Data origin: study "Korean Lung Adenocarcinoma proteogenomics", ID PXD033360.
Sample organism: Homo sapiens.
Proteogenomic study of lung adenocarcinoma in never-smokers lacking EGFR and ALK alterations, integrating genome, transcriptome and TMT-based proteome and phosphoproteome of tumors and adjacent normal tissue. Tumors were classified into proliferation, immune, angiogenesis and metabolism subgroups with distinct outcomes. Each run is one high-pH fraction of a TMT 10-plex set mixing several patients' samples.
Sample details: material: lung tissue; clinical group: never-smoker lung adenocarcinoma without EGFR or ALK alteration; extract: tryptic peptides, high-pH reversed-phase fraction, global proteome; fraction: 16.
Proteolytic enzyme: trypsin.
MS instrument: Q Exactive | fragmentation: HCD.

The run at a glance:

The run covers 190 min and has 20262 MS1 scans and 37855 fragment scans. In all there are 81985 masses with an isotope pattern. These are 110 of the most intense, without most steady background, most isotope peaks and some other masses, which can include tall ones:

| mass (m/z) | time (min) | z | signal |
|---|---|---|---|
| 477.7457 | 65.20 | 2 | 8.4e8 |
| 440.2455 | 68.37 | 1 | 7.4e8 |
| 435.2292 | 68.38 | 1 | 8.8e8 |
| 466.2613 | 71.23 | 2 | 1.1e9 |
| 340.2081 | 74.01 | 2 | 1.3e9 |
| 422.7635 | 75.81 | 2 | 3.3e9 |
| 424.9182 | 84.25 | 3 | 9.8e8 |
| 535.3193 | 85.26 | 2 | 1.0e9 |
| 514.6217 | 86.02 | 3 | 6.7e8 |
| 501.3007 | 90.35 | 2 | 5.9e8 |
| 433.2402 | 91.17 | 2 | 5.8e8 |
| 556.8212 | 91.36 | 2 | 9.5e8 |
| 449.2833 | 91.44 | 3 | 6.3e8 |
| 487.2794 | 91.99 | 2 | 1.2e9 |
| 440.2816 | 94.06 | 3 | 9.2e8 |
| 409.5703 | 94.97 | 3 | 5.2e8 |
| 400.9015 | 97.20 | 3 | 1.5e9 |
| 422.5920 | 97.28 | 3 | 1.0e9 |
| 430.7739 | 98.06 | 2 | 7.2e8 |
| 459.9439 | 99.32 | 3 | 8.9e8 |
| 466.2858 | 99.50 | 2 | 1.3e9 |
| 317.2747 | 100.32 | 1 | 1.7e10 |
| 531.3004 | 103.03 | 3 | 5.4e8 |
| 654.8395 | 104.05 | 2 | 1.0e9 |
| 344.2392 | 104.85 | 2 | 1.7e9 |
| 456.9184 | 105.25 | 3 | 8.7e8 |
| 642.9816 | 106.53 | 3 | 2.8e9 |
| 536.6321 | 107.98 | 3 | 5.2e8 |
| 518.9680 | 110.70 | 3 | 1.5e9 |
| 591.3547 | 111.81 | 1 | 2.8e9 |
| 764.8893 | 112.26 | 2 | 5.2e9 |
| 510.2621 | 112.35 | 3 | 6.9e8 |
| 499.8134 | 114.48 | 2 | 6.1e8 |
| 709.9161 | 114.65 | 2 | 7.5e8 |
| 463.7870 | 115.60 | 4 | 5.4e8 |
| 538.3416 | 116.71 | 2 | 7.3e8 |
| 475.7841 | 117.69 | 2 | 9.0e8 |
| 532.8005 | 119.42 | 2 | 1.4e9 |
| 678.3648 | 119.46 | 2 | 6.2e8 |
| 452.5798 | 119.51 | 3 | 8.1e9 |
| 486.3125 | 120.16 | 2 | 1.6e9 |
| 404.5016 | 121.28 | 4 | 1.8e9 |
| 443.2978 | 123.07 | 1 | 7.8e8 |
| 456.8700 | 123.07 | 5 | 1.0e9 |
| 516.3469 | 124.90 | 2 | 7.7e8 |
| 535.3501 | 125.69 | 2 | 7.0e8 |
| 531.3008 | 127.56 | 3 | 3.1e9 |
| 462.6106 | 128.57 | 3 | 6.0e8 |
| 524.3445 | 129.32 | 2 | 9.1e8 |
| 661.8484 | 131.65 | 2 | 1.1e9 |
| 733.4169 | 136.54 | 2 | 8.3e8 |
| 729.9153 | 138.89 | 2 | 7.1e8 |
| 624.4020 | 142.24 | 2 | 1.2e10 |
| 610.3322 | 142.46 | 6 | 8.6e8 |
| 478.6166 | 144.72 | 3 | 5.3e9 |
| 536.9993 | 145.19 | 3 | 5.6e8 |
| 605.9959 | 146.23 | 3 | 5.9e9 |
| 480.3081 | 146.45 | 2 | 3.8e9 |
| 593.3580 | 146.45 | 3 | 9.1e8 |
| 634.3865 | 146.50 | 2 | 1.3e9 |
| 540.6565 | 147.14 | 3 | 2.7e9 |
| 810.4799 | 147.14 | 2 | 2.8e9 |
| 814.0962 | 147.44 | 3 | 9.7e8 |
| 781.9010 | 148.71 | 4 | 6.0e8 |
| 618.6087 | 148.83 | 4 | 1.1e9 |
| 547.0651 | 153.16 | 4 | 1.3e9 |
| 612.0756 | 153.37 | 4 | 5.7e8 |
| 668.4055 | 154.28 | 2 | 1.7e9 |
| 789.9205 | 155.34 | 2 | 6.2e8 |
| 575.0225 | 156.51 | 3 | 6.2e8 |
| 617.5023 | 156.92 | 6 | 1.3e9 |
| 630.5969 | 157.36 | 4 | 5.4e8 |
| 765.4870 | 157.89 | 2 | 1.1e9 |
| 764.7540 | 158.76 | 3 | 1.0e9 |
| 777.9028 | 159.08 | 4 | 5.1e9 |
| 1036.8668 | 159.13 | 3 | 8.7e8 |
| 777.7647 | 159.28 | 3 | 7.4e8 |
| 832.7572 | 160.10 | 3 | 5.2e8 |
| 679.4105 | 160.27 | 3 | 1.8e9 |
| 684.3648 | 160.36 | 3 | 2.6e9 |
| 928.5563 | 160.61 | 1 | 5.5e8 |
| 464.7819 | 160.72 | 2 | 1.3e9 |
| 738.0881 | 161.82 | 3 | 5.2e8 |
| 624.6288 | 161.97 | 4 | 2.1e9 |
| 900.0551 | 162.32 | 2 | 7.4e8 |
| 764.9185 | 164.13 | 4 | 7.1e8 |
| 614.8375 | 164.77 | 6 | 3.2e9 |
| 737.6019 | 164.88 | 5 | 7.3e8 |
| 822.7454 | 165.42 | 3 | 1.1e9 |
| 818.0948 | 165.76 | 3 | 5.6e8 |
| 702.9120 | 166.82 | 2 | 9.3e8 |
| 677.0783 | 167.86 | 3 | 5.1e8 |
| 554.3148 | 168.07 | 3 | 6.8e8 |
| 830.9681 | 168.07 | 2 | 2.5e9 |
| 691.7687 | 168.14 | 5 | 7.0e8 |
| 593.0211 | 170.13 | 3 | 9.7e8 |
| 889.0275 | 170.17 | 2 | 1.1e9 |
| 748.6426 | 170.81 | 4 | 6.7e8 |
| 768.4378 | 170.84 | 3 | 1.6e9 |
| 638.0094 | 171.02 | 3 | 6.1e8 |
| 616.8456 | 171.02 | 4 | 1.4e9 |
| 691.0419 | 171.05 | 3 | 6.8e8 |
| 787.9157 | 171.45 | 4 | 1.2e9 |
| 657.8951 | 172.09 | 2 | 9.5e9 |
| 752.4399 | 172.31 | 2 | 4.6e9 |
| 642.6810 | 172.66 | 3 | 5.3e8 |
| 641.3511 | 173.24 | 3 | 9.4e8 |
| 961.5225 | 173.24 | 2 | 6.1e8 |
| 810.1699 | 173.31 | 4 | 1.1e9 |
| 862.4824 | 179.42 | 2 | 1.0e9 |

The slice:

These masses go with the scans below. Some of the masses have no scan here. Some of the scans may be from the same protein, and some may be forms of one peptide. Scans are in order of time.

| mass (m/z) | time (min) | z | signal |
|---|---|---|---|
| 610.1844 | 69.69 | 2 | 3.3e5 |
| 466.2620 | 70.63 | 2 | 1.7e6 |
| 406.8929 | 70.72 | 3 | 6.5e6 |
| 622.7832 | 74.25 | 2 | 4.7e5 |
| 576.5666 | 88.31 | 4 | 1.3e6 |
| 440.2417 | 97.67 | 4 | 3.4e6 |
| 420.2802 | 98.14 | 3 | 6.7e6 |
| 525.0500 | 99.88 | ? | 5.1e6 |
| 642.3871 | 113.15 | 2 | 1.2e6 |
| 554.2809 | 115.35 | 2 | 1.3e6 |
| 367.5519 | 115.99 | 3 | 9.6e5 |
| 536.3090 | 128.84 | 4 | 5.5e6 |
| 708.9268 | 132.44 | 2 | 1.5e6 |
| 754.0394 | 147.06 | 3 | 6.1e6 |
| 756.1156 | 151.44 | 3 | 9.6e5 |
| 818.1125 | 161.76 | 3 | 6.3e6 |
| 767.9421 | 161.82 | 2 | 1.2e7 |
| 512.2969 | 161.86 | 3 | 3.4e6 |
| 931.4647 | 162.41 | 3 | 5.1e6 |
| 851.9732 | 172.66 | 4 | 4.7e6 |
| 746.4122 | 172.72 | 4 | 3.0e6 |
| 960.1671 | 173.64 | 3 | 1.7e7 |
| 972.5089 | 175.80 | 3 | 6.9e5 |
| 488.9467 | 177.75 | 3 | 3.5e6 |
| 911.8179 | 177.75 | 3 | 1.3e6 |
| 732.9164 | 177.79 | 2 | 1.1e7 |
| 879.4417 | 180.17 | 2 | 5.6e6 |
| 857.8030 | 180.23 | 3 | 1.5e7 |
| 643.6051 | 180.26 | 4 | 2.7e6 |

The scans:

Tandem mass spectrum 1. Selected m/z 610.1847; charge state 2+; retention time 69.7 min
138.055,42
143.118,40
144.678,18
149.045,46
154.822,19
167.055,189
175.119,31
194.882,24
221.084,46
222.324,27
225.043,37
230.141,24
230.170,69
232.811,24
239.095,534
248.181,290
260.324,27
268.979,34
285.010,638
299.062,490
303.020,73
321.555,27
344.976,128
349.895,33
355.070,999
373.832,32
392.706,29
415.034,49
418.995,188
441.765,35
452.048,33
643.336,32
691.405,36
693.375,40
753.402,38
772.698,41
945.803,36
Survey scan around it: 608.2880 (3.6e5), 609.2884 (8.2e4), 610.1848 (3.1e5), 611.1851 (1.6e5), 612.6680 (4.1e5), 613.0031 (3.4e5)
Annotation: -
Possible sequences: no reliable match

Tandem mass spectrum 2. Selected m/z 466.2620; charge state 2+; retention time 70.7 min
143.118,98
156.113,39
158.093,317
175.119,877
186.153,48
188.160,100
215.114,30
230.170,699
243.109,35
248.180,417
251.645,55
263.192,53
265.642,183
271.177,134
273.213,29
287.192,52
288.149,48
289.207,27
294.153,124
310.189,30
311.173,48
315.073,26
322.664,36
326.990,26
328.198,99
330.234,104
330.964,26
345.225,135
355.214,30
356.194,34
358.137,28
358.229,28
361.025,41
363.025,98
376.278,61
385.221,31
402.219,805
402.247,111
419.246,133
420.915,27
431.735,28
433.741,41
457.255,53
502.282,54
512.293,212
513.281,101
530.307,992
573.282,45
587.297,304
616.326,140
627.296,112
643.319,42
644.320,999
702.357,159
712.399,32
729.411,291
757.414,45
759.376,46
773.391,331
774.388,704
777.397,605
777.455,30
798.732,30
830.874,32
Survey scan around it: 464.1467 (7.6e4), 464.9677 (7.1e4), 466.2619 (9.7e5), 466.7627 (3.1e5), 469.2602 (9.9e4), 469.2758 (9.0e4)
Annotation: 175.119 is y_1, 345.225 is y_3, 402.247 is y_4, 530.307 is y_5, 287.192 is b_1, 402.219 is b_2, 587.297 is b_4, 644.320 is b_5, 158.093 is y_1-NH3, 271.177 is y_2-NH3, 328.198 is y_3-NH3, 385.221 is y_4-NH3, 513.281 is y_5-NH3, 627.296 is b_5-NH3, 502.282 is a_3, 616.326 is a_5, 457.255 is parent-H2O(2+), 243.109 is int. QGG, 356.194 is int. QGGL, 358.137 is int. DQGG, 230.170 is intact tag
Possible sequences:
  (tmt)-GDQGGLR | confident

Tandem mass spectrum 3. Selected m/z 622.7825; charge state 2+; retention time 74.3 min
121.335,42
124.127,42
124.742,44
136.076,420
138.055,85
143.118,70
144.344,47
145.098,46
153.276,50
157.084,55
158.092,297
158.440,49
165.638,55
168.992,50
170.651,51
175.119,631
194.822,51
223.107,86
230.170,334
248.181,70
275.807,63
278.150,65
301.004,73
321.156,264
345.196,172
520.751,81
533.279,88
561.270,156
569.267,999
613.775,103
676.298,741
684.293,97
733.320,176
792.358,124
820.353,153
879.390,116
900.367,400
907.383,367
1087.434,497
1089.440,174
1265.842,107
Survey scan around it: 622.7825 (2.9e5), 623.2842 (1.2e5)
Annotation: 175.119 is y_1, 569.267 is y_5, 684.293 is y_6, 900.367 is y_8, 345.196 is b_1, 561.270 is b_3, 676.298 is b_4, 733.320 is b_5, 820.353 is b_6, 907.383 is b_7, 158.092 is y_1-NH3, 321.156 is y_2-NH3, 533.279 is a_3, 792.358 is a_6, 879.390 is a_7, 613.775 is parent-H2O(2+), 136.076 is immonium Y, 230.170 is intact tag
Possible sequences:
  (tmt)-DSQ(deam)DGSSYR | confident

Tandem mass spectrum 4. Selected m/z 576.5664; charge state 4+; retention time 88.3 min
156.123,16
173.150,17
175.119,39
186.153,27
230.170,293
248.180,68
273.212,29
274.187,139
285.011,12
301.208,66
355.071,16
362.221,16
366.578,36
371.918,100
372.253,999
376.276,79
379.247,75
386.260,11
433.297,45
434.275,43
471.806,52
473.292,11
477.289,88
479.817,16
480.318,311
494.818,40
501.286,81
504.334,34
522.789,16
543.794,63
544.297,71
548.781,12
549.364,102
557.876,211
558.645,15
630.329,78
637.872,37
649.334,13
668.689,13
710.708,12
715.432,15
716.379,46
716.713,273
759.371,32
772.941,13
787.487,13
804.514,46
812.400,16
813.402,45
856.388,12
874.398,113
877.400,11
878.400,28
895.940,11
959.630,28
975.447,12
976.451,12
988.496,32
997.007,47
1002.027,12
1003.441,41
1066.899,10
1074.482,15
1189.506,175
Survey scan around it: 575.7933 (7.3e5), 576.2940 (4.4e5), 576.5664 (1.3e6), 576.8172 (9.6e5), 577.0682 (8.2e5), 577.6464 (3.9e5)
Annotation: 376.276 is y_1, 504.334 is y_2, 557.876 is y_5(2+), 372.253 is y_5(3+), 434.275 is y_7(3+), 715.432 is y_8(2+), 477.289 is y_8(3+), 772.941 is y_9(2+), 558.645 is y_10(3+), 1002.027 is y_13(2+), 301.208 is b_1, 501.286 is b_3, 630.329 is b_4, 759.371 is b_5, 874.398 is b_6, 1003.441 is b_7, 1074.482 is b_8, 1189.506 is b_9, 549.364 is y_5-NH3(2+), 856.388 is b_6-H2O, 813.402 is b_11-H2O(2+), 273.212 is a_1, 473.292 is a_3, 975.447 is a_7, 230.170 is intact tag, 976.451 is a_7+i
Possible sequences:
  (tmt)-AAEEEDEADPK(tmt)RQK(tmt) | confident

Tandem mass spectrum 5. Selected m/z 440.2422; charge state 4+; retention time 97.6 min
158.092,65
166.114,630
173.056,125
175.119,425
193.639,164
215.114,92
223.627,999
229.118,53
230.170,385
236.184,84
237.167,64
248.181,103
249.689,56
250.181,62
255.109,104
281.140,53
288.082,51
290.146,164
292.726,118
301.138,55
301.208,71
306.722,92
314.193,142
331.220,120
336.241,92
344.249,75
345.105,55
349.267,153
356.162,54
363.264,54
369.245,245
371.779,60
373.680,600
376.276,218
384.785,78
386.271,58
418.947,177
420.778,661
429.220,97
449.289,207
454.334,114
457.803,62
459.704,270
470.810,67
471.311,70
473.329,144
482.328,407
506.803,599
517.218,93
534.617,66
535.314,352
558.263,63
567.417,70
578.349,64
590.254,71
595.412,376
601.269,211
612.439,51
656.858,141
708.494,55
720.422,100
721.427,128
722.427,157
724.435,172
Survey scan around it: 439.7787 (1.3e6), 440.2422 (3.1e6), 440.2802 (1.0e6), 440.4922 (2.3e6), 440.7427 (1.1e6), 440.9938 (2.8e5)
Annotation: 175.119 is y_1, 331.220 is y_2, 166.114 is y_2(2+), 223.627 is y_3(2+), 281.140 is y_4(2+), 373.680 is y_7(2+), 459.704 is y_9(2+), 517.218 is y_10(2+), 386.271 is b_1, 193.639 is b_1(2+), 250.181 is b_2(2+), 612.439 is b_3, 306.722 is b_3(2+), 363.264 is b_4(2+), 420.778 is b_5(2+), 449.289 is b_6(2+), 506.803 is b_7(2+), 535.314 is b_8(2+), 656.858 is b_11(2+), 158.092 is y_1-NH3, 314.193 is y_2-NH3, 429.220 is y_3-NH3, 215.114 is y_3-NH3(2+), 601.269 is y_5-NH3, 301.138 is y_5-NH3(2+), 482.328 is b_2-NH3, 595.412 is b_3-NH3, 708.494 is b_4-NH3, 173.056 is int. DG, 229.118 is int. ID, 288.082 is int. DGD, 345.105 is int. DGDG, 230.170 is intact tag
Possible sequences:
  (tmt)-RLLIDGDGAGDDRR | confident

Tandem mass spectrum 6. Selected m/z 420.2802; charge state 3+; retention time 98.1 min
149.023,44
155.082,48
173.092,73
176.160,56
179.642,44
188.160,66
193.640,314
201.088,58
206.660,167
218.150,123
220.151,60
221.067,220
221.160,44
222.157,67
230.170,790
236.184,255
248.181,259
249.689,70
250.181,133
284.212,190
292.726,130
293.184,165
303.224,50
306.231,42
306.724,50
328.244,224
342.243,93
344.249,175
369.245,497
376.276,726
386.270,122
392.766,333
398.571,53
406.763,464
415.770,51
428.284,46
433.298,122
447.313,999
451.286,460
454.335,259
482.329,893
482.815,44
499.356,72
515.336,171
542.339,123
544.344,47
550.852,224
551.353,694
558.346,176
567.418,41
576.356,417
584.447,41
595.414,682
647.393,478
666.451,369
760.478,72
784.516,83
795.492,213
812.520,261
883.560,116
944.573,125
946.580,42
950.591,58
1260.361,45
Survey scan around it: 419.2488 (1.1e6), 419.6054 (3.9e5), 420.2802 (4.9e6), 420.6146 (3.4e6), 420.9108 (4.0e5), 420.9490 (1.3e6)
Annotation: 376.276 is y_1, 447.313 is y_2, 576.356 is y_3, 647.393 is y_4, 760.478 is y_5, 386.270 is b_1, 193.640 is b_1(2+), 499.356 is b_2, 250.181 is b_2(2+), 306.724 is b_3(2+), 342.243 is b_4(2+), 812.520 is b_5, 406.763 is b_5(2+), 883.560 is b_6, 558.346 is y_3-H2O, 482.329 is b_2-NH3, 595.414 is b_3-NH3, 666.451 is b_4-NH3, 795.492 is b_5-NH3, 584.447 is a_3, 173.092 is int. AE-CO, 201.088 is int. AE, 230.170 is intact tag
Possible sequences:
  (tmt)-RLIAEAK(tmt) | confident

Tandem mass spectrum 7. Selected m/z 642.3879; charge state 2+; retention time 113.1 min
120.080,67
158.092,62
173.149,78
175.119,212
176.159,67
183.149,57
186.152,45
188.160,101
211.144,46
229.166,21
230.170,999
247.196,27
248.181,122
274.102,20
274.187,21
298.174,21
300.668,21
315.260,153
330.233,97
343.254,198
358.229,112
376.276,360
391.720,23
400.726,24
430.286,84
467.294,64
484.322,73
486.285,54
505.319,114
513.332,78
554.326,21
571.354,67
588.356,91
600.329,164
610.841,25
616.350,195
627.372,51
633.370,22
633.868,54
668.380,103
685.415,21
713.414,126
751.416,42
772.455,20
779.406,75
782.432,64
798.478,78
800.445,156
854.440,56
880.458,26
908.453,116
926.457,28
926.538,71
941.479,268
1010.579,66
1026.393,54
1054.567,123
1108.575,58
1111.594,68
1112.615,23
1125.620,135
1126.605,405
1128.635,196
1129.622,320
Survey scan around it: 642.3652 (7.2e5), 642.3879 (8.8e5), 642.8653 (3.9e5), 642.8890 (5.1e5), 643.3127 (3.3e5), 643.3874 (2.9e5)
Annotation: 175.119 is y_1, 274.187 is y_2, 484.322 is y_4, 571.354 is y_5, 798.478 is y_7, 926.538 is y_8, 358.229 is b_1, 486.285 is b_2, 600.329 is b_3, 713.414 is b_4, 800.445 is b_5, 1010.579 is b_7, 158.092 is y_1-NH3, 467.294 is y_4-NH3, 554.326 is y_5-NH3, 782.432 is b_5-H2O, 880.458 is b_6-NH3, 330.233 is a_1, 685.415 is a_4, 633.370 is parent-H2O(2+), 633.868 is parent-NH3(2+), 298.174 is int. ISP, 230.170 is intact tag
Possible sequences:
  (tmt)-QQNISPLVR | confident

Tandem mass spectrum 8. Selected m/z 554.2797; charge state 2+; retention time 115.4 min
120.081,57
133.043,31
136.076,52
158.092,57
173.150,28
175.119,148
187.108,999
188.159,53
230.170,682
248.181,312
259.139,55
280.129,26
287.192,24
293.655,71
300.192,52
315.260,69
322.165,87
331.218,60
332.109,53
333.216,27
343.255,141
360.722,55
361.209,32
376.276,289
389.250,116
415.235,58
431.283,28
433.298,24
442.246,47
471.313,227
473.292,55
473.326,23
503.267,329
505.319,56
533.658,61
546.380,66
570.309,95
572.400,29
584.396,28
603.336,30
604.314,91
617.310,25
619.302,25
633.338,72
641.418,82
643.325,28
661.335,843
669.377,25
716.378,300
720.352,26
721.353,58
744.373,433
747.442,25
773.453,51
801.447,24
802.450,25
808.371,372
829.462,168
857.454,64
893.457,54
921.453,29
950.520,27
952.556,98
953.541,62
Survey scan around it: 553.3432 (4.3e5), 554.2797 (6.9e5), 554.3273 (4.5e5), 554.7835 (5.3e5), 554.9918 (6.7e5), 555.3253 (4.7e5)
Annotation: 187.108 is y_2, 300.192 is y_3, 331.218 is b_1, 503.267 is b_3, 604.314 is b_4, 661.335 is b_5, 808.371 is b_6, 921.453 is b_7, 643.325 is b_5-H2O, 744.373 is b_6-CH4SO, 857.454 is b_7-CH4SO, 633.338 is a_5, 893.457 is a_7, 230.170 is intact tag
Possible sequences:
  (tmt)-TGDTGM(ox)LPA | confident

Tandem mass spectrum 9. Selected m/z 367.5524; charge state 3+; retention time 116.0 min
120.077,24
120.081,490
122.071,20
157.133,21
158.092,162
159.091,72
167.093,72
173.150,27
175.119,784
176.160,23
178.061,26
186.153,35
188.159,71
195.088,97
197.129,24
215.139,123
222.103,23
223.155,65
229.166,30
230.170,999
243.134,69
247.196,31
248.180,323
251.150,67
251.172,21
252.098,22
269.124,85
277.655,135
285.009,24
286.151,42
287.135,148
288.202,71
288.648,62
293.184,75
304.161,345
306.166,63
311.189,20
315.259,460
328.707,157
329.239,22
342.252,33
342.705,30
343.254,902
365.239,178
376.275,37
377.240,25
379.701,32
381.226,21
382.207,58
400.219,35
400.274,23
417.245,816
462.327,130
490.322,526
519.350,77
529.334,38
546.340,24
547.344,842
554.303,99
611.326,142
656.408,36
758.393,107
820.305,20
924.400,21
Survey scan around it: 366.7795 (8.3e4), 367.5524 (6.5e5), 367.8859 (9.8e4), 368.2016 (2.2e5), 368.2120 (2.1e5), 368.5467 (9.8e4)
Annotation: 175.119 is y_1, 304.161 is y_2, 417.245 is y_3, 554.303 is y_4, 277.655 is y_4(2+), 611.326 is y_5, 306.166 is y_5(2+), 758.393 is y_6, 379.701 is y_6(2+), 343.254 is b_1, 490.322 is b_2, 547.344 is b_3, 342.705 is b_4(2+), 158.092 is y_1-NH3, 286.151 is y_2-H2O, 287.135 is y_2-NH3, 400.219 is y_3-NH3, 529.334 is b_3-H2O, 315.259 is a_1, 462.327 is a_2, 519.350 is a_3, 167.093 is int. GH-CO, 195.088 is int. GH, 215.139 is int. LE-CO, 223.155 is int. HL-CO, 243.134 is int. LE, 251.150 is int. HL, 120.081 is immonium F, 230.170 is intact tag
Possible sequences:
  (tmt)-LFGHLER | confident

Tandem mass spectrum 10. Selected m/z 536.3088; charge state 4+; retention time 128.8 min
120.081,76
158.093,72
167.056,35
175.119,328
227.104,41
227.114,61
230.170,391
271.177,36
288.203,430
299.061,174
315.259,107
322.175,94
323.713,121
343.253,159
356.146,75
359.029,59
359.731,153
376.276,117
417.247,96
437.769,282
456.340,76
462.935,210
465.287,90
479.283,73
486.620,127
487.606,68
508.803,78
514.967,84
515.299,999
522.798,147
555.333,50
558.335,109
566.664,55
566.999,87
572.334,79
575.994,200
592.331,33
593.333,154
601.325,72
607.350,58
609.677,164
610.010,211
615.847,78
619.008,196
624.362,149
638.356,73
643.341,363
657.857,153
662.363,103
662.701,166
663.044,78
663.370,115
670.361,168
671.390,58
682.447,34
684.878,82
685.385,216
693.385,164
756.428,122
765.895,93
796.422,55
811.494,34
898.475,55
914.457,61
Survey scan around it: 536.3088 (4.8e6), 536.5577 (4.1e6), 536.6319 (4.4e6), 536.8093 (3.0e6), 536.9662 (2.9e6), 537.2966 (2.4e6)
Annotation: 175.119 is y_1, 288.203 is y_2, 417.247 is y_3, 643.341 is y_5, 322.175 is y_5(2+), 756.428 is y_6, 593.333 is y_10(2+), 657.857 is y_11(2+), 765.895 is y_13(2+), 343.253 is b_1, 456.340 is b_2, 479.283 is b_6(2+), 522.798 is b_7(2+), 572.334 is b_8(2+), 615.847 is b_9(2+), 462.935 is b_10(3+), 575.994 is b_13(3+), 619.008 is b_14(3+), 158.093 is y_1-NH3, 271.177 is y_2-NH3, 682.447 is b_4-NH3, 811.494 is b_5-NH3, 685.385 is b_10-NH3(2+), 315.259 is a_1, 227.104 is int. PE, 356.146 is int. PEE, 230.170 is intact tag
Possible sequences:
  (tmt)-LLRSEESVSRLPEEIR | confident

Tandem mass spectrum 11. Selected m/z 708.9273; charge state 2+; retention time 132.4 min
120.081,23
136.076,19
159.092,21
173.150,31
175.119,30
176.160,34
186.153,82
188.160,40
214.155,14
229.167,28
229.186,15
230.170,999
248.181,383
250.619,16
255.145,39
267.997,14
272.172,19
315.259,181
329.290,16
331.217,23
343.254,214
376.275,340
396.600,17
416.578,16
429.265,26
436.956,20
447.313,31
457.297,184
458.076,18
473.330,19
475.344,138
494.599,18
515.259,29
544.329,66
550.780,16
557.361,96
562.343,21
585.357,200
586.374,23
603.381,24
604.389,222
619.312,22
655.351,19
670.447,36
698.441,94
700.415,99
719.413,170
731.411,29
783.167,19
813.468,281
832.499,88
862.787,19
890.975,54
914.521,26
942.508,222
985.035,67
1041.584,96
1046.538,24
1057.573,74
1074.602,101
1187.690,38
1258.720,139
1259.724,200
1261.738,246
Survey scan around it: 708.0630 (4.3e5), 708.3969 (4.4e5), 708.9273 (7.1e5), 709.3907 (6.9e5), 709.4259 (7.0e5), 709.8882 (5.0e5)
Annotation: -
Possible sequences: unidentified

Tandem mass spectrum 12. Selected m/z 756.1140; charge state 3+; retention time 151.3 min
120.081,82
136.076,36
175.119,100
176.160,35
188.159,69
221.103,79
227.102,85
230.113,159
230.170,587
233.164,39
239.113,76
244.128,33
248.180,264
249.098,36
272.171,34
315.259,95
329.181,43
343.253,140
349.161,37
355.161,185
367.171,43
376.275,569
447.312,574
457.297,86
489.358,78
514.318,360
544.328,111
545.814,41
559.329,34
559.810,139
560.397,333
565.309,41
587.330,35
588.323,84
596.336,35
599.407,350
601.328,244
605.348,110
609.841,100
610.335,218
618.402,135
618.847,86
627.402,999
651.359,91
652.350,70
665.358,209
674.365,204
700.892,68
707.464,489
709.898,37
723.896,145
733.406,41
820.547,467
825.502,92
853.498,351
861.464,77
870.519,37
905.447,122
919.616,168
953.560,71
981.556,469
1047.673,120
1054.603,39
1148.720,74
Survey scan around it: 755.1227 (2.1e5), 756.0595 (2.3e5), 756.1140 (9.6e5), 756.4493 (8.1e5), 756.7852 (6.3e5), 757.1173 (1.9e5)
Annotation: 376.275 is y_1, 447.312 is y_2, 560.397 is y_3, 707.464 is y_4, 820.547 is y_5, 919.616 is y_6, 1047.673 is y_7, 1148.720 is y_8, 343.253 is b_1, 457.297 is b_2, 514.318 is b_3, 627.402 is b_4, 853.498 is b_6, 981.556 is b_7, 559.810 is b_8(2+), 610.335 is b_9(2+), 674.365 is b_10(2+), 723.896 is b_11(2+), 601.328 is b_9-H2O(2+), 665.358 is b_10-H2O(2+), 315.259 is a_1, 599.407 is a_4, 825.502 is a_6, 953.560 is a_7, 221.103 is int. HT-H2O, 227.102 is int. PQ(deam), 230.113 is int. TQ, 239.113 is int. HT, 329.181 is int. TQV, 349.161 is int. QHT-H2O, 355.161 is int. PQ(deam)Q, 367.171 is int. QHT, 120.081 is immonium F, 230.170 is intact tag
Possible sequences:
  (tmt)-INGIPQ(deam)QHTQVLFIAK(tmt) | probable

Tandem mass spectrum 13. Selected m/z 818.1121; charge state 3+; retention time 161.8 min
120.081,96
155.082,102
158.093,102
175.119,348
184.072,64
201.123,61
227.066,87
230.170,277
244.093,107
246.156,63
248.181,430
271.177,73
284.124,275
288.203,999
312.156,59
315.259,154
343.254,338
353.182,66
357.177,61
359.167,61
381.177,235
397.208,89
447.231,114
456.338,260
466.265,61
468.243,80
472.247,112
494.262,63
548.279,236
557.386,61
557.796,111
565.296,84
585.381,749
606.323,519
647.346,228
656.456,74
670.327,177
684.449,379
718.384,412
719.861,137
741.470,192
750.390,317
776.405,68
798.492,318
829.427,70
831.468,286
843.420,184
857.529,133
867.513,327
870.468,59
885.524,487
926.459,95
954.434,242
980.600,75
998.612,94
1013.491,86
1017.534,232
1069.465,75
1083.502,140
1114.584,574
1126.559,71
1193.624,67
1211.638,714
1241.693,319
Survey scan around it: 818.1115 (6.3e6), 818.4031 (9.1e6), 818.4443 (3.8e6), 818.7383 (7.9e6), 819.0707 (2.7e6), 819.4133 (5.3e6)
Annotation: 175.119 is y_1, 447.231 is y_4, 548.279 is y_5, 647.346 is y_6, 718.384 is y_7, 831.468 is y_8, 1017.534 is y_10, 1114.584 is y_11, 557.796 is y_11(2+), 1211.638 is y_12, 606.323 is y_12(2+), 343.254 is b_1, 456.338 is b_2, 585.381 is b_3, 684.449 is b_4, 741.470 is b_5, 798.492 is b_6, 885.524 is b_7, 998.612 is b_8, 1241.693 is b_10, 158.093 is y_1-NH3, 359.167 is y_3-NH3, 472.247 is y_9-NH3(2+), 1193.624 is y_12-H2O, 867.513 is b_7-H2O, 980.600 is b_8-H2O, 315.259 is a_1, 557.386 is a_3, 656.456 is a_4, 857.529 is a_7, 155.082 is int. PG, 201.123 is int. SL, 244.093 is int. QD, 284.124 is int. PGE, 357.177 is int. LQD, 381.177 is int. PPGE, 397.208 is int. PGEL, 468.243 is int. PGELA, 494.262 is int. PPGEL, 565.296 is int. PPGELA, 230.170 is intact tag
Possible sequences:
  (tmt)-ILEVGGSLQDPPGELAVTANSR | confident

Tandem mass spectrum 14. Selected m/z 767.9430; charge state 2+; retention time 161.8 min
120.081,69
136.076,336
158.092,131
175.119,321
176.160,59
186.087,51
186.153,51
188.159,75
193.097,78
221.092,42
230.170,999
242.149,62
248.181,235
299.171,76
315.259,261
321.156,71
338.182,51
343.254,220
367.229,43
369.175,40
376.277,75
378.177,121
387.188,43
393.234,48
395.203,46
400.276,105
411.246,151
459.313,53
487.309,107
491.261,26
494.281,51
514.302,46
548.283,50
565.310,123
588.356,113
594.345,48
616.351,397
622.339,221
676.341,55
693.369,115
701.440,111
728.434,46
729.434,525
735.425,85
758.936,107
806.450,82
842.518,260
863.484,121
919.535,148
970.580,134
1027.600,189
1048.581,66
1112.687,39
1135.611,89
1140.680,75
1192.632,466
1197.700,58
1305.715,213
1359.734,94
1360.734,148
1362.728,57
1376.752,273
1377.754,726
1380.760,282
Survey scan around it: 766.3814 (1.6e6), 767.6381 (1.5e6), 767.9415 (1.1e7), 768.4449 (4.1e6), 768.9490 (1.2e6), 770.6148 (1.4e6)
Annotation: 175.119 is y_1, 338.182 is y_2, 395.203 is y_3, 565.310 is y_5, 693.369 is y_6, 806.450 is y_7, 919.535 is y_8, 1048.581 is y_9, 1135.611 is y_10, 1192.632 is y_11, 343.254 is b_1, 400.276 is b_2, 487.309 is b_3, 616.351 is b_4, 729.434 is b_5, 842.518 is b_6, 970.580 is b_7, 1027.600 is b_8, 1140.680 is b_9, 1197.700 is b_10, 158.092 is y_1-NH3, 321.156 is y_2-NH3, 378.177 is y_3-NH3, 491.261 is y_4-NH3, 548.283 is y_5-NH3, 676.341 is y_6-NH3, 315.259 is a_1, 459.313 is a_3, 588.356 is a_4, 701.440 is a_5, 1112.687 is a_9, 758.936 is parent-H2O(2+), 186.087 is int. QG, 193.097 is int. GY-CO, 221.092 is int. GY, 242.149 is int. IQ, 299.171 is int. IQG, 387.188 is int. GSEL, 136.076 is immonium Y, 230.170 is intact tag
Possible sequences:
  (tmt)-LGSELIQGLGYR | confident

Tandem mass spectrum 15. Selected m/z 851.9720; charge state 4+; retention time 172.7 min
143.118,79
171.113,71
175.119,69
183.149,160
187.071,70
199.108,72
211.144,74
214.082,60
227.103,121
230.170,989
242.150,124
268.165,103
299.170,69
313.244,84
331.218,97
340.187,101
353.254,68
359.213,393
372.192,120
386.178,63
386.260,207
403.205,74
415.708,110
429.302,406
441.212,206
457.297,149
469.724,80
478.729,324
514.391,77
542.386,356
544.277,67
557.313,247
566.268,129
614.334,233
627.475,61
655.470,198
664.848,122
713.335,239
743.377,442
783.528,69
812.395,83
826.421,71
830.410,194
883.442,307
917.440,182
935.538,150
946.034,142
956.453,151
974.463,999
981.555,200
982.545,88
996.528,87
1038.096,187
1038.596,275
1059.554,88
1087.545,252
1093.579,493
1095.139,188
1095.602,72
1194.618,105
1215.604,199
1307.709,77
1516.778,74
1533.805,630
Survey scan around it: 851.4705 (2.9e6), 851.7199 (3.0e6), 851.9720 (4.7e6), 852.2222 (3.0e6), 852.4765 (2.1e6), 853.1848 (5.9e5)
Annotation: 175.119 is y_1, 403.205 is y_3, 566.268 is y_4, 713.335 is y_5, 826.421 is y_6, 883.442 is y_7, 996.528 is y_8, 1093.579 is y_9, 1194.618 is y_10, 1307.709 is y_11, 1533.805 is y_13, 946.034 is y_14(2+), 981.555 is y_15(2+), 1038.096 is y_16(2+), 359.213 is b_1, 557.313 is b_3, 614.334 is b_4, 743.377 is b_5, 830.410 is b_6, 917.440 is b_7, 974.463 is b_8, 1087.545 is b_9, 1215.604 is b_10, 935.538 is b_14(2+), 386.178 is y_3-NH3, 1516.778 is y_13-NH3, 812.395 is b_6-H2O, 956.453 is b_8-H2O, 331.218 is a_1, 1059.554 is a_9, 143.118 is int. GL-CO, 171.113 is int. GL, 183.149 is int. PL-CO, 187.071 is int. GE, 199.108 is int. PT, 211.144 is int. PL, 227.103 is int. PE, 242.150 is int. LQ, 268.165 is int. PLG, 299.170 is int. GLQ, 340.187 is int. PEL, 429.302 is int. AK(tmt), 542.386 is int. LAK(tmt), 655.470 is int. LLAK(tmt), 230.170 is intact tag, 1038.596 is y_16(2+)+i
Possible sequences:
  (tmt)-EPTGESSGLQLLAK(tmt)PELTPLGIFYNNR at M+2 | confident

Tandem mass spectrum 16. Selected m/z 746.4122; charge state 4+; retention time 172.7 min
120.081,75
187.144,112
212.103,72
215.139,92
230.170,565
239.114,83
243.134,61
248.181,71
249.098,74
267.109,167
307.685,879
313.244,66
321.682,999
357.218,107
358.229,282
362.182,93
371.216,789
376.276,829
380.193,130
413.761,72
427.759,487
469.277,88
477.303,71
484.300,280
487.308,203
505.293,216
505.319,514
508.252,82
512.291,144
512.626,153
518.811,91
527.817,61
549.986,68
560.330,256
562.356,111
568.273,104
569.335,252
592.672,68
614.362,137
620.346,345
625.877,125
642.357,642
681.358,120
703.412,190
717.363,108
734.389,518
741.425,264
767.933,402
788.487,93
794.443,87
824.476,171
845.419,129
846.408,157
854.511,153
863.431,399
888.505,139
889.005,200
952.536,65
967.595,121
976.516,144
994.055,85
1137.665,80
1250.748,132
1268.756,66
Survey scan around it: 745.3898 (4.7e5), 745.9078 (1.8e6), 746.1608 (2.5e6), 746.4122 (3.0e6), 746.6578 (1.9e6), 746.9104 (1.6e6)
Annotation: 376.276 is y_1, 505.319 is y_2, 620.346 is y_3, 734.389 is y_4, 863.431 is y_5, 976.516 is y_6, 358.229 is b_1, 505.293 is b_2, 642.357 is b_3, 321.682 is b_3(2+), 741.425 is b_4, 371.216 is b_4(2+), 854.511 is b_5, 427.759 is b_5(2+), 967.595 is b_6, 484.300 is b_6(2+), 527.817 is b_7(2+), 1268.756 is b_9, 703.412 is b_10(2+), 469.277 is b_10(3+), 767.933 is b_11(2+), 512.291 is b_11(3+), 824.476 is b_12(2+), 549.986 is b_12(3+), 888.505 is b_13(2+), 592.672 is b_13(3+), 952.536 is b_14(2+), 487.308 is y_2-H2O, 717.363 is y_4-NH3, 845.419 is y_5-H2O, 846.408 is y_5-NH3, 518.811 is b_7-H2O(2+), 1137.665 is b_8-H2O, 569.335 is b_8-H2O(2+), 1250.748 is b_9-H2O, 625.877 is b_9-H2O(2+), 994.055 is b_15-H2O(2+), 477.303 is a_2, 614.362 is a_3, 187.144 is int. TI-CO, 215.139 is int. TI, 239.114 is int. HE-CO, 243.134 is int. EL, 249.098 is int. HE-H2O, 267.109 is int. HE, 362.182 is int. IHE-H2O, 380.193 is int. IHE, 508.252 is int. HELQ, 120.081 is immonium F, 230.170 is intact tag, 512.626 is b_11(3+)+i, 889.005 is b_13(2+)+i
Possible sequences:
  (tmt)-QFHVLLSTIHELQQTLENDEK(tmt) at M+2 | confident

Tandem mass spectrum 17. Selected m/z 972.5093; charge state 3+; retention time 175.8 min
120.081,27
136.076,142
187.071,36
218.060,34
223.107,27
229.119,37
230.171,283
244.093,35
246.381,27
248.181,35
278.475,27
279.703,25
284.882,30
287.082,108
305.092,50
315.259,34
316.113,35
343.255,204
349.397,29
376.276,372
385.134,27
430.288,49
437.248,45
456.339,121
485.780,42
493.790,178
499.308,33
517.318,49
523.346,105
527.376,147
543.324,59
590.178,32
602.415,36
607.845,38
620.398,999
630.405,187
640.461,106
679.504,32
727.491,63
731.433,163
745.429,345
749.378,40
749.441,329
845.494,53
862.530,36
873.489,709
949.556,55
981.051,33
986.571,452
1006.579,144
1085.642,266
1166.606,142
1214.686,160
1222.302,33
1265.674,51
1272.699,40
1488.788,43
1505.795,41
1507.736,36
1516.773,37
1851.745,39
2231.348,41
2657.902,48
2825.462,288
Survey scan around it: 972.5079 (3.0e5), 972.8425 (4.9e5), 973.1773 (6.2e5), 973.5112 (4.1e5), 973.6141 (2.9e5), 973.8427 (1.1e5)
Annotation: 376.276 is y_1, 523.346 is y_2, 620.398 is y_3, 749.441 is y_4, 862.530 is y_5, 949.556 is y_6, 1006.579 is y_7, 1166.606 is y_8, 1265.674 is y_9, 343.255 is b_1, 430.288 is b_2, 517.318 is b_3, 630.405 is b_4, 745.429 is b_5, 873.489 is b_6, 986.571 is b_7, 1085.642 is b_8, 1214.686 is b_9, 731.433 is y_4-H2O, 845.494 is y_5-NH3, 749.378 is y_11-H2O(2+), 499.308 is b_3-H2O, 315.259 is a_1, 187.071 is int. EG, 218.060 is int. C(cam)G, 229.119 is int. LD, 244.093 is int. DQ, 287.082 is int. C(cam)GS-H2O, 305.092 is int. C(cam)GS, 316.113 is int. EGE, 120.081 is immonium F, 136.076 is immonium Y, 230.171 is intact tag
Possible sequences:
  (tmt)-ISSLDQLVEGESYVC(cam)GSIEPFK(tmt) | confident

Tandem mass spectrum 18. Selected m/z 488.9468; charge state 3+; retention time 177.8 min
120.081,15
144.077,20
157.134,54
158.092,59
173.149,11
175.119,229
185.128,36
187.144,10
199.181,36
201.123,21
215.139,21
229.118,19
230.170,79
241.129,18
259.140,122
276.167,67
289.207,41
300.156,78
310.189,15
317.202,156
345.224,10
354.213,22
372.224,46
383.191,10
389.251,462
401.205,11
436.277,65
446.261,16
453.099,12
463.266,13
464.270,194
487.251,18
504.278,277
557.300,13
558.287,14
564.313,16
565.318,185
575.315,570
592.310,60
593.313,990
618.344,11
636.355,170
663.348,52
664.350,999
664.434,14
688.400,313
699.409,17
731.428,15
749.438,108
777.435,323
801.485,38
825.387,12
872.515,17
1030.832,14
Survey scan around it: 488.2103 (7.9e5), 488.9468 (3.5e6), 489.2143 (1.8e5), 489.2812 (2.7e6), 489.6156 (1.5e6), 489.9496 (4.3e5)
Annotation: 175.119 is y_1, 276.167 is y_2, 389.251 is y_3, 504.278 is y_4, 575.315 is y_5, 688.400 is y_6, 801.485 is y_7, 872.515 is y_8, 317.202 is b_1, 464.270 is b_2, 593.313 is b_3, 664.350 is b_4, 777.435 is b_5, 158.092 is y_1-NH3, 259.140 is y_2-NH3, 372.224 is y_3-NH3, 487.251 is y_4-NH3, 557.300 is y_5-H2O, 558.287 is y_5-NH3, 446.261 is b_2-H2O, 289.207 is a_1, 436.277 is a_2, 565.318 is a_3, 636.355 is a_4, 749.438 is a_5, 157.134 is int. AL-CO, 185.128 is int. AL, 187.144 is int. LT-CO, 201.123 is int. DL-CO, 215.139 is int. LT, 229.118 is int. DL, 300.156 is int. LAD, 401.205 is int. ADLT, 120.081 is immonium F, 230.170 is intact tag
Possible sequences:
  (tmt)-SFEALLADLTR | confident

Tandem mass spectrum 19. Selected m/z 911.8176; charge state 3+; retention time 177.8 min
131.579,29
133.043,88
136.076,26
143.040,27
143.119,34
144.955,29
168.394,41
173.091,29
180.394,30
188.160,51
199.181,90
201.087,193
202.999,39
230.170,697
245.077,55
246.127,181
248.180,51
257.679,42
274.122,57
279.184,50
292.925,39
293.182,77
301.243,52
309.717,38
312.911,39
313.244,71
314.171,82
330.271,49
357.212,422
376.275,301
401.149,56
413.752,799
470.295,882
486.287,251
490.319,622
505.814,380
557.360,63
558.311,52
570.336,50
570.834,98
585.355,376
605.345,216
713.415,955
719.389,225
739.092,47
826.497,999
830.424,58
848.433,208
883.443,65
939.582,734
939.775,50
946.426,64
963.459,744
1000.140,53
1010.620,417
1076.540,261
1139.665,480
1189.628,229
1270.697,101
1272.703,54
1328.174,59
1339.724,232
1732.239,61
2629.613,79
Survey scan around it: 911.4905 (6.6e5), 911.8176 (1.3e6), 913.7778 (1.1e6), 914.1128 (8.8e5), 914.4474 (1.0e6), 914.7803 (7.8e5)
Annotation: 376.275 is y_1, 490.319 is y_2, 605.345 is y_3, 719.389 is y_4, 848.433 is y_5, 963.459 is y_6, 1076.540 is y_7, 1189.628 is y_8, 486.287 is b_2, 585.355 is b_3, 713.415 is b_4, 826.497 is b_5, 939.582 is b_6, 1010.620 is b_7, 1139.665 is b_8, 1270.697 is b_9, 830.424 is y_5-H2O, 946.426 is y_6-NH3, 557.360 is a_3, 173.091 is int. AE-CO, 201.087 is int. AE, 245.077 is int. DE, 246.127 is int. C(cam)I-CO, 274.122 is int. C(cam)I, 314.171 is int. LAE, 133.043 is immonium C(cam), 230.170 is intact tag
Possible sequences:
  (tmt)-QQVQLLAEMC(cam)ILIDENDNK(tmt) at M+1 | confident

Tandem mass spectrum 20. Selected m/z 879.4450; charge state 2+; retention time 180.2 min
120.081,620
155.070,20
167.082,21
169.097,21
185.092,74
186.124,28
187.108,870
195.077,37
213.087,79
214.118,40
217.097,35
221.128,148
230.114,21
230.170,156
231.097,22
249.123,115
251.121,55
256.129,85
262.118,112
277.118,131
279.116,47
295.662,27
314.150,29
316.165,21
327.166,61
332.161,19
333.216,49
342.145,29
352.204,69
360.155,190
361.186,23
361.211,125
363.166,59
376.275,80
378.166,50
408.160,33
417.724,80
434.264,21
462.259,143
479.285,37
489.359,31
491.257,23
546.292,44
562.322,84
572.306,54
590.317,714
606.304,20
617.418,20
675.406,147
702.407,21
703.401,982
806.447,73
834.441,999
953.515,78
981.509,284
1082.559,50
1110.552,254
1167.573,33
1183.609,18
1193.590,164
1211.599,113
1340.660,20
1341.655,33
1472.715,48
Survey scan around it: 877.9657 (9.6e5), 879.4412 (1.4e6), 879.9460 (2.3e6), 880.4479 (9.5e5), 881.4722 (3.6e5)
Annotation: 187.108 is y_2, 361.211 is b_1, 462.259 is b_2, 590.317 is b_3, 703.401 is b_4, 834.441 is b_5, 981.509 is b_6, 1110.552 is b_7, 1211.599 is b_8, 1472.715 is b_10, 169.097 is y_2-H2O, 572.306 is b_3-H2O, 1193.590 is b_8-H2O, 1340.660 is b_9-H2O, 333.216 is a_1, 434.264 is a_2, 562.322 is a_3, 675.406 is a_4, 806.447 is a_5, 953.515 is a_6, 1082.559 is a_7, 1183.609 is a_8, 186.124 is int. NV-CO, 213.087 is int. ET-H2O, 214.118 is int. NV, 221.128 is int. TF-CO, 230.114 is int. TQ, 231.097 is int. ET, 249.123 is int. TF, 251.121 is int. MF-CO, 262.118 is int. FN, 277.118 is int. FE, 279.116 is int. MF, 360.155 is int. FET-H2O, 361.186 is int. FNV, 363.166 is int. TFN, 378.166 is int. FET, 408.160 is int. MFE, 120.081 is immonium F, 230.170 is intact tag, 1341.655 is b_9-H2O+i
Possible sequences:
  (tmt)-MTQIMFETFNVPA | confident

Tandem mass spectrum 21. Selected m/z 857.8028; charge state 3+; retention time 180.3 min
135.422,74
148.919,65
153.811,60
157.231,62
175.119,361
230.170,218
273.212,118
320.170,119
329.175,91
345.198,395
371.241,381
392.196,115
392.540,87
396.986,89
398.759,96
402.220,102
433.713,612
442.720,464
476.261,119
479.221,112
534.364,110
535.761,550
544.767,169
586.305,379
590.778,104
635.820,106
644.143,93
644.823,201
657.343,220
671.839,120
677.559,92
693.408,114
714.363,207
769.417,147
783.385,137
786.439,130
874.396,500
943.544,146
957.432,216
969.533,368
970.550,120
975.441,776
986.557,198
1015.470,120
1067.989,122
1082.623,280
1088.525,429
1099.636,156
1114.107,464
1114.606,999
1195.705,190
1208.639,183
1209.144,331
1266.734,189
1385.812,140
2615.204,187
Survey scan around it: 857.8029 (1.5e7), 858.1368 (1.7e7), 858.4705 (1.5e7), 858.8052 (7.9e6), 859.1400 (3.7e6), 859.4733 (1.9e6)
Annotation: 175.119 is y_1, 371.241 is y_3, 786.439 is y_7, 986.557 is y_9, 1099.636 is y_10, 1114.107 is y_22(2+), 345.198 is b_1, 402.220 is b_2, 586.305 is b_4, 657.343 is b_5, 714.363 is b_6, 874.396 is b_7, 975.441 is b_8, 1088.525 is b_9, 769.417 is y_7-NH3, 969.533 is y_9-NH3, 1082.623 is y_10-NH3, 1195.705 is y_11-NH3, 1266.734 is y_12-NH3, 957.432 is b_8-H2O, 230.170 is intact tag, 1114.606 is y_22(2+)+i
Possible sequences:
  (tmt)-DGPSAGC(cam)TIVTALLSLAMGRPVR | confident

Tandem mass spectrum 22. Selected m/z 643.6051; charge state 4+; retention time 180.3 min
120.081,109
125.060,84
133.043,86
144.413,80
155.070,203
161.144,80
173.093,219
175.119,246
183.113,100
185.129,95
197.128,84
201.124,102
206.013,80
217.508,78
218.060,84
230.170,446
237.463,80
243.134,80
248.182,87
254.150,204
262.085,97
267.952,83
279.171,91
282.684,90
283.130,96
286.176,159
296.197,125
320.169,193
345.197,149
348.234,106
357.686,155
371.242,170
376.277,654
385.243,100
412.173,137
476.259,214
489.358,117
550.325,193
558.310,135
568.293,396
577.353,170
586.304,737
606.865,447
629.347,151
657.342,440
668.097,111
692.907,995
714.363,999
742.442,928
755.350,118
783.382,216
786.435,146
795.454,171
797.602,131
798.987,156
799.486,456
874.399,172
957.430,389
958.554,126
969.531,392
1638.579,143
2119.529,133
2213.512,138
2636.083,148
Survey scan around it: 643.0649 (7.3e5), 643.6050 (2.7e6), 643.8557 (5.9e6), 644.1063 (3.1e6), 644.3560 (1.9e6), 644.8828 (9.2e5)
Same neutral mass as scan 21, at another charge and at about the same time. Recurring here: scan 21's b_1, b_4, b_5, b_6, b_7, y_1, y_3 and y_7.
Annotation: 175.119 is y_1, 371.242 is y_3, 786.435 is y_7, 550.325 is y_10(2+), 606.865 is y_11(2+), 692.907 is y_13(2+), 742.442 is y_14(2+), 798.987 is y_15(2+), 345.197 is b_1, 586.304 is b_4, 657.342 is b_5, 714.363 is b_6, 874.399 is b_7, 969.531 is y_9-NH3, 568.293 is b_4-H2O, 957.430 is b_8-H2O, 558.310 is a_4, 629.347 is a_5, 173.093 is int. TA, 183.113 is int. VT-H2O, 185.129 is int. AL, 197.128 is int. PV, 201.124 is int. VT, 218.060 is int. GC(cam), 262.085 is int. C(cam)T, 286.176 is int. TAL, 385.243 is int. IVTA, 133.043 is immonium C(cam), 230.170 is intact tag
Possible sequences:
  (tmt)-DGPSAGC(cam)TIVTALLSLAMGRPVR | confident

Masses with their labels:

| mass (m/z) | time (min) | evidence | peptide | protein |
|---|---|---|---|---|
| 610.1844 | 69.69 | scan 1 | unknown | - |
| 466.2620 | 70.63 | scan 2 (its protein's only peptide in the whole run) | (tmt)-GDQGGLR | SEMA4D (rests on one peptide) |
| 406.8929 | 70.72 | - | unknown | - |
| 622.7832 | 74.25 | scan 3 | (tmt)-DSQ(deam)DGSSYR | LASP1 |
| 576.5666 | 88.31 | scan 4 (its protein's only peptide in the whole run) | (tmt)-AAEEEDEADPK(tmt)RQK(tmt) | PTMS (rests on one peptide) |
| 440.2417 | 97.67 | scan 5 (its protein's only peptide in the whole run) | (tmt)-RLLIDGDGAGDDRR | THOC7 (rests on one peptide) |
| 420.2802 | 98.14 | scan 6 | (tmt)-RLIAEAK(tmt) | PWP1 |
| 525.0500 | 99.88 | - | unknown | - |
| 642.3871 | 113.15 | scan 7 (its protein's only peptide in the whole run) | (tmt)-QQNISPLVR | TNFSF10 (rests on one peptide) |
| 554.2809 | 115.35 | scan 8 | (tmt)-TGDTGM(ox)LPA | LASP1 |
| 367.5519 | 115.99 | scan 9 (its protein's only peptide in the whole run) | (tmt)-LFGHLER | IRF8 (rests on one peptide) |
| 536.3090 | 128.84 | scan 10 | (tmt)-LLRSEESVSRLPEEIR | CKAP4 |
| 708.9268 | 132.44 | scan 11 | unknown | - |
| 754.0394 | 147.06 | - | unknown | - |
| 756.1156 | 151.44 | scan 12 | (tmt)-INGIPQ(deam)QHTQVLFIAK(tmt) | CEACAM5 |
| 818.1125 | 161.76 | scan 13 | (tmt)-ILEVGGSLQDPPGELAVTANSR | UNC45A |
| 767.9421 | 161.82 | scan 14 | (tmt)-LGSELIQGLGYR | CEMIP2 |
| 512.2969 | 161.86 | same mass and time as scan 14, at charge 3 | (tmt)-LGSELIQGLGYR | CEMIP2 |
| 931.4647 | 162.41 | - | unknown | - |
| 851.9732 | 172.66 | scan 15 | (tmt)-EPTGESSGLQLLAK(tmt)PELTPLGIFYNNR at M+2 | CEMIP2 |
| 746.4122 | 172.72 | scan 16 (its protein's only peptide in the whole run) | (tmt)-QFHVLLSTIHELQQTLENDEK(tmt) at M+2 | THOC7 (rests on one peptide) |
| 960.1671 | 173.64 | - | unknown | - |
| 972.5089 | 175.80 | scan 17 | (tmt)-ISSLDQLVEGESYVC(cam)GSIEPFK(tmt) | DCLK1 |
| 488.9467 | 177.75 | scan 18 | (tmt)-SFEALLADLTR | DCLK1 |
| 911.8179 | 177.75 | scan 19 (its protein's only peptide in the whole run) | (tmt)-QQVQLLAEMC(cam)ILIDENDNK(tmt) at M+1 | IDI1 (rests on one peptide) |
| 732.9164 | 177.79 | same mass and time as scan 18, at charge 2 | (tmt)-SFEALLADLTR | DCLK1 |
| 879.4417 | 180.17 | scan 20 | (tmt)-MTQIMFETFNVPA | ACTC1 (or a close relative) |
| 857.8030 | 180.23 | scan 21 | (tmt)-DGPSAGC(cam)TIVTALLSLAMGRPVR | LONP1 |
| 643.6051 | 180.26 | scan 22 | (tmt)-DGPSAGC(cam)TIVTALLSLAMGRPVR | LONP1 |

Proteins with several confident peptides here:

- Scans 3 and 8: 2 peptides of LIM and SH3 domain protein 1 (LASP1, Q14847). These scans cover residues 145-153 and 247-255 of its 261 residues.
- Scans 5 and 16: 2 peptides of THO complex subunit 7 (THOC7, Q6I9Y2). These scans cover residues 13-26 and 166-186 of its 204 residues.
- Scans 14 and 15: 2 peptides of Cell surface hyaluronidase CEMIP2 (CEMIP2, Q9UHN6). These scans cover residues 334-345 and 694-720 of its 1383 residues.
- Scans 17 and 18: 2 peptides of Serine/threonine-protein kinase DCLK1 (DCLK1, O15075). These scans cover residues 83-93 and 117-138 of its 740 residues.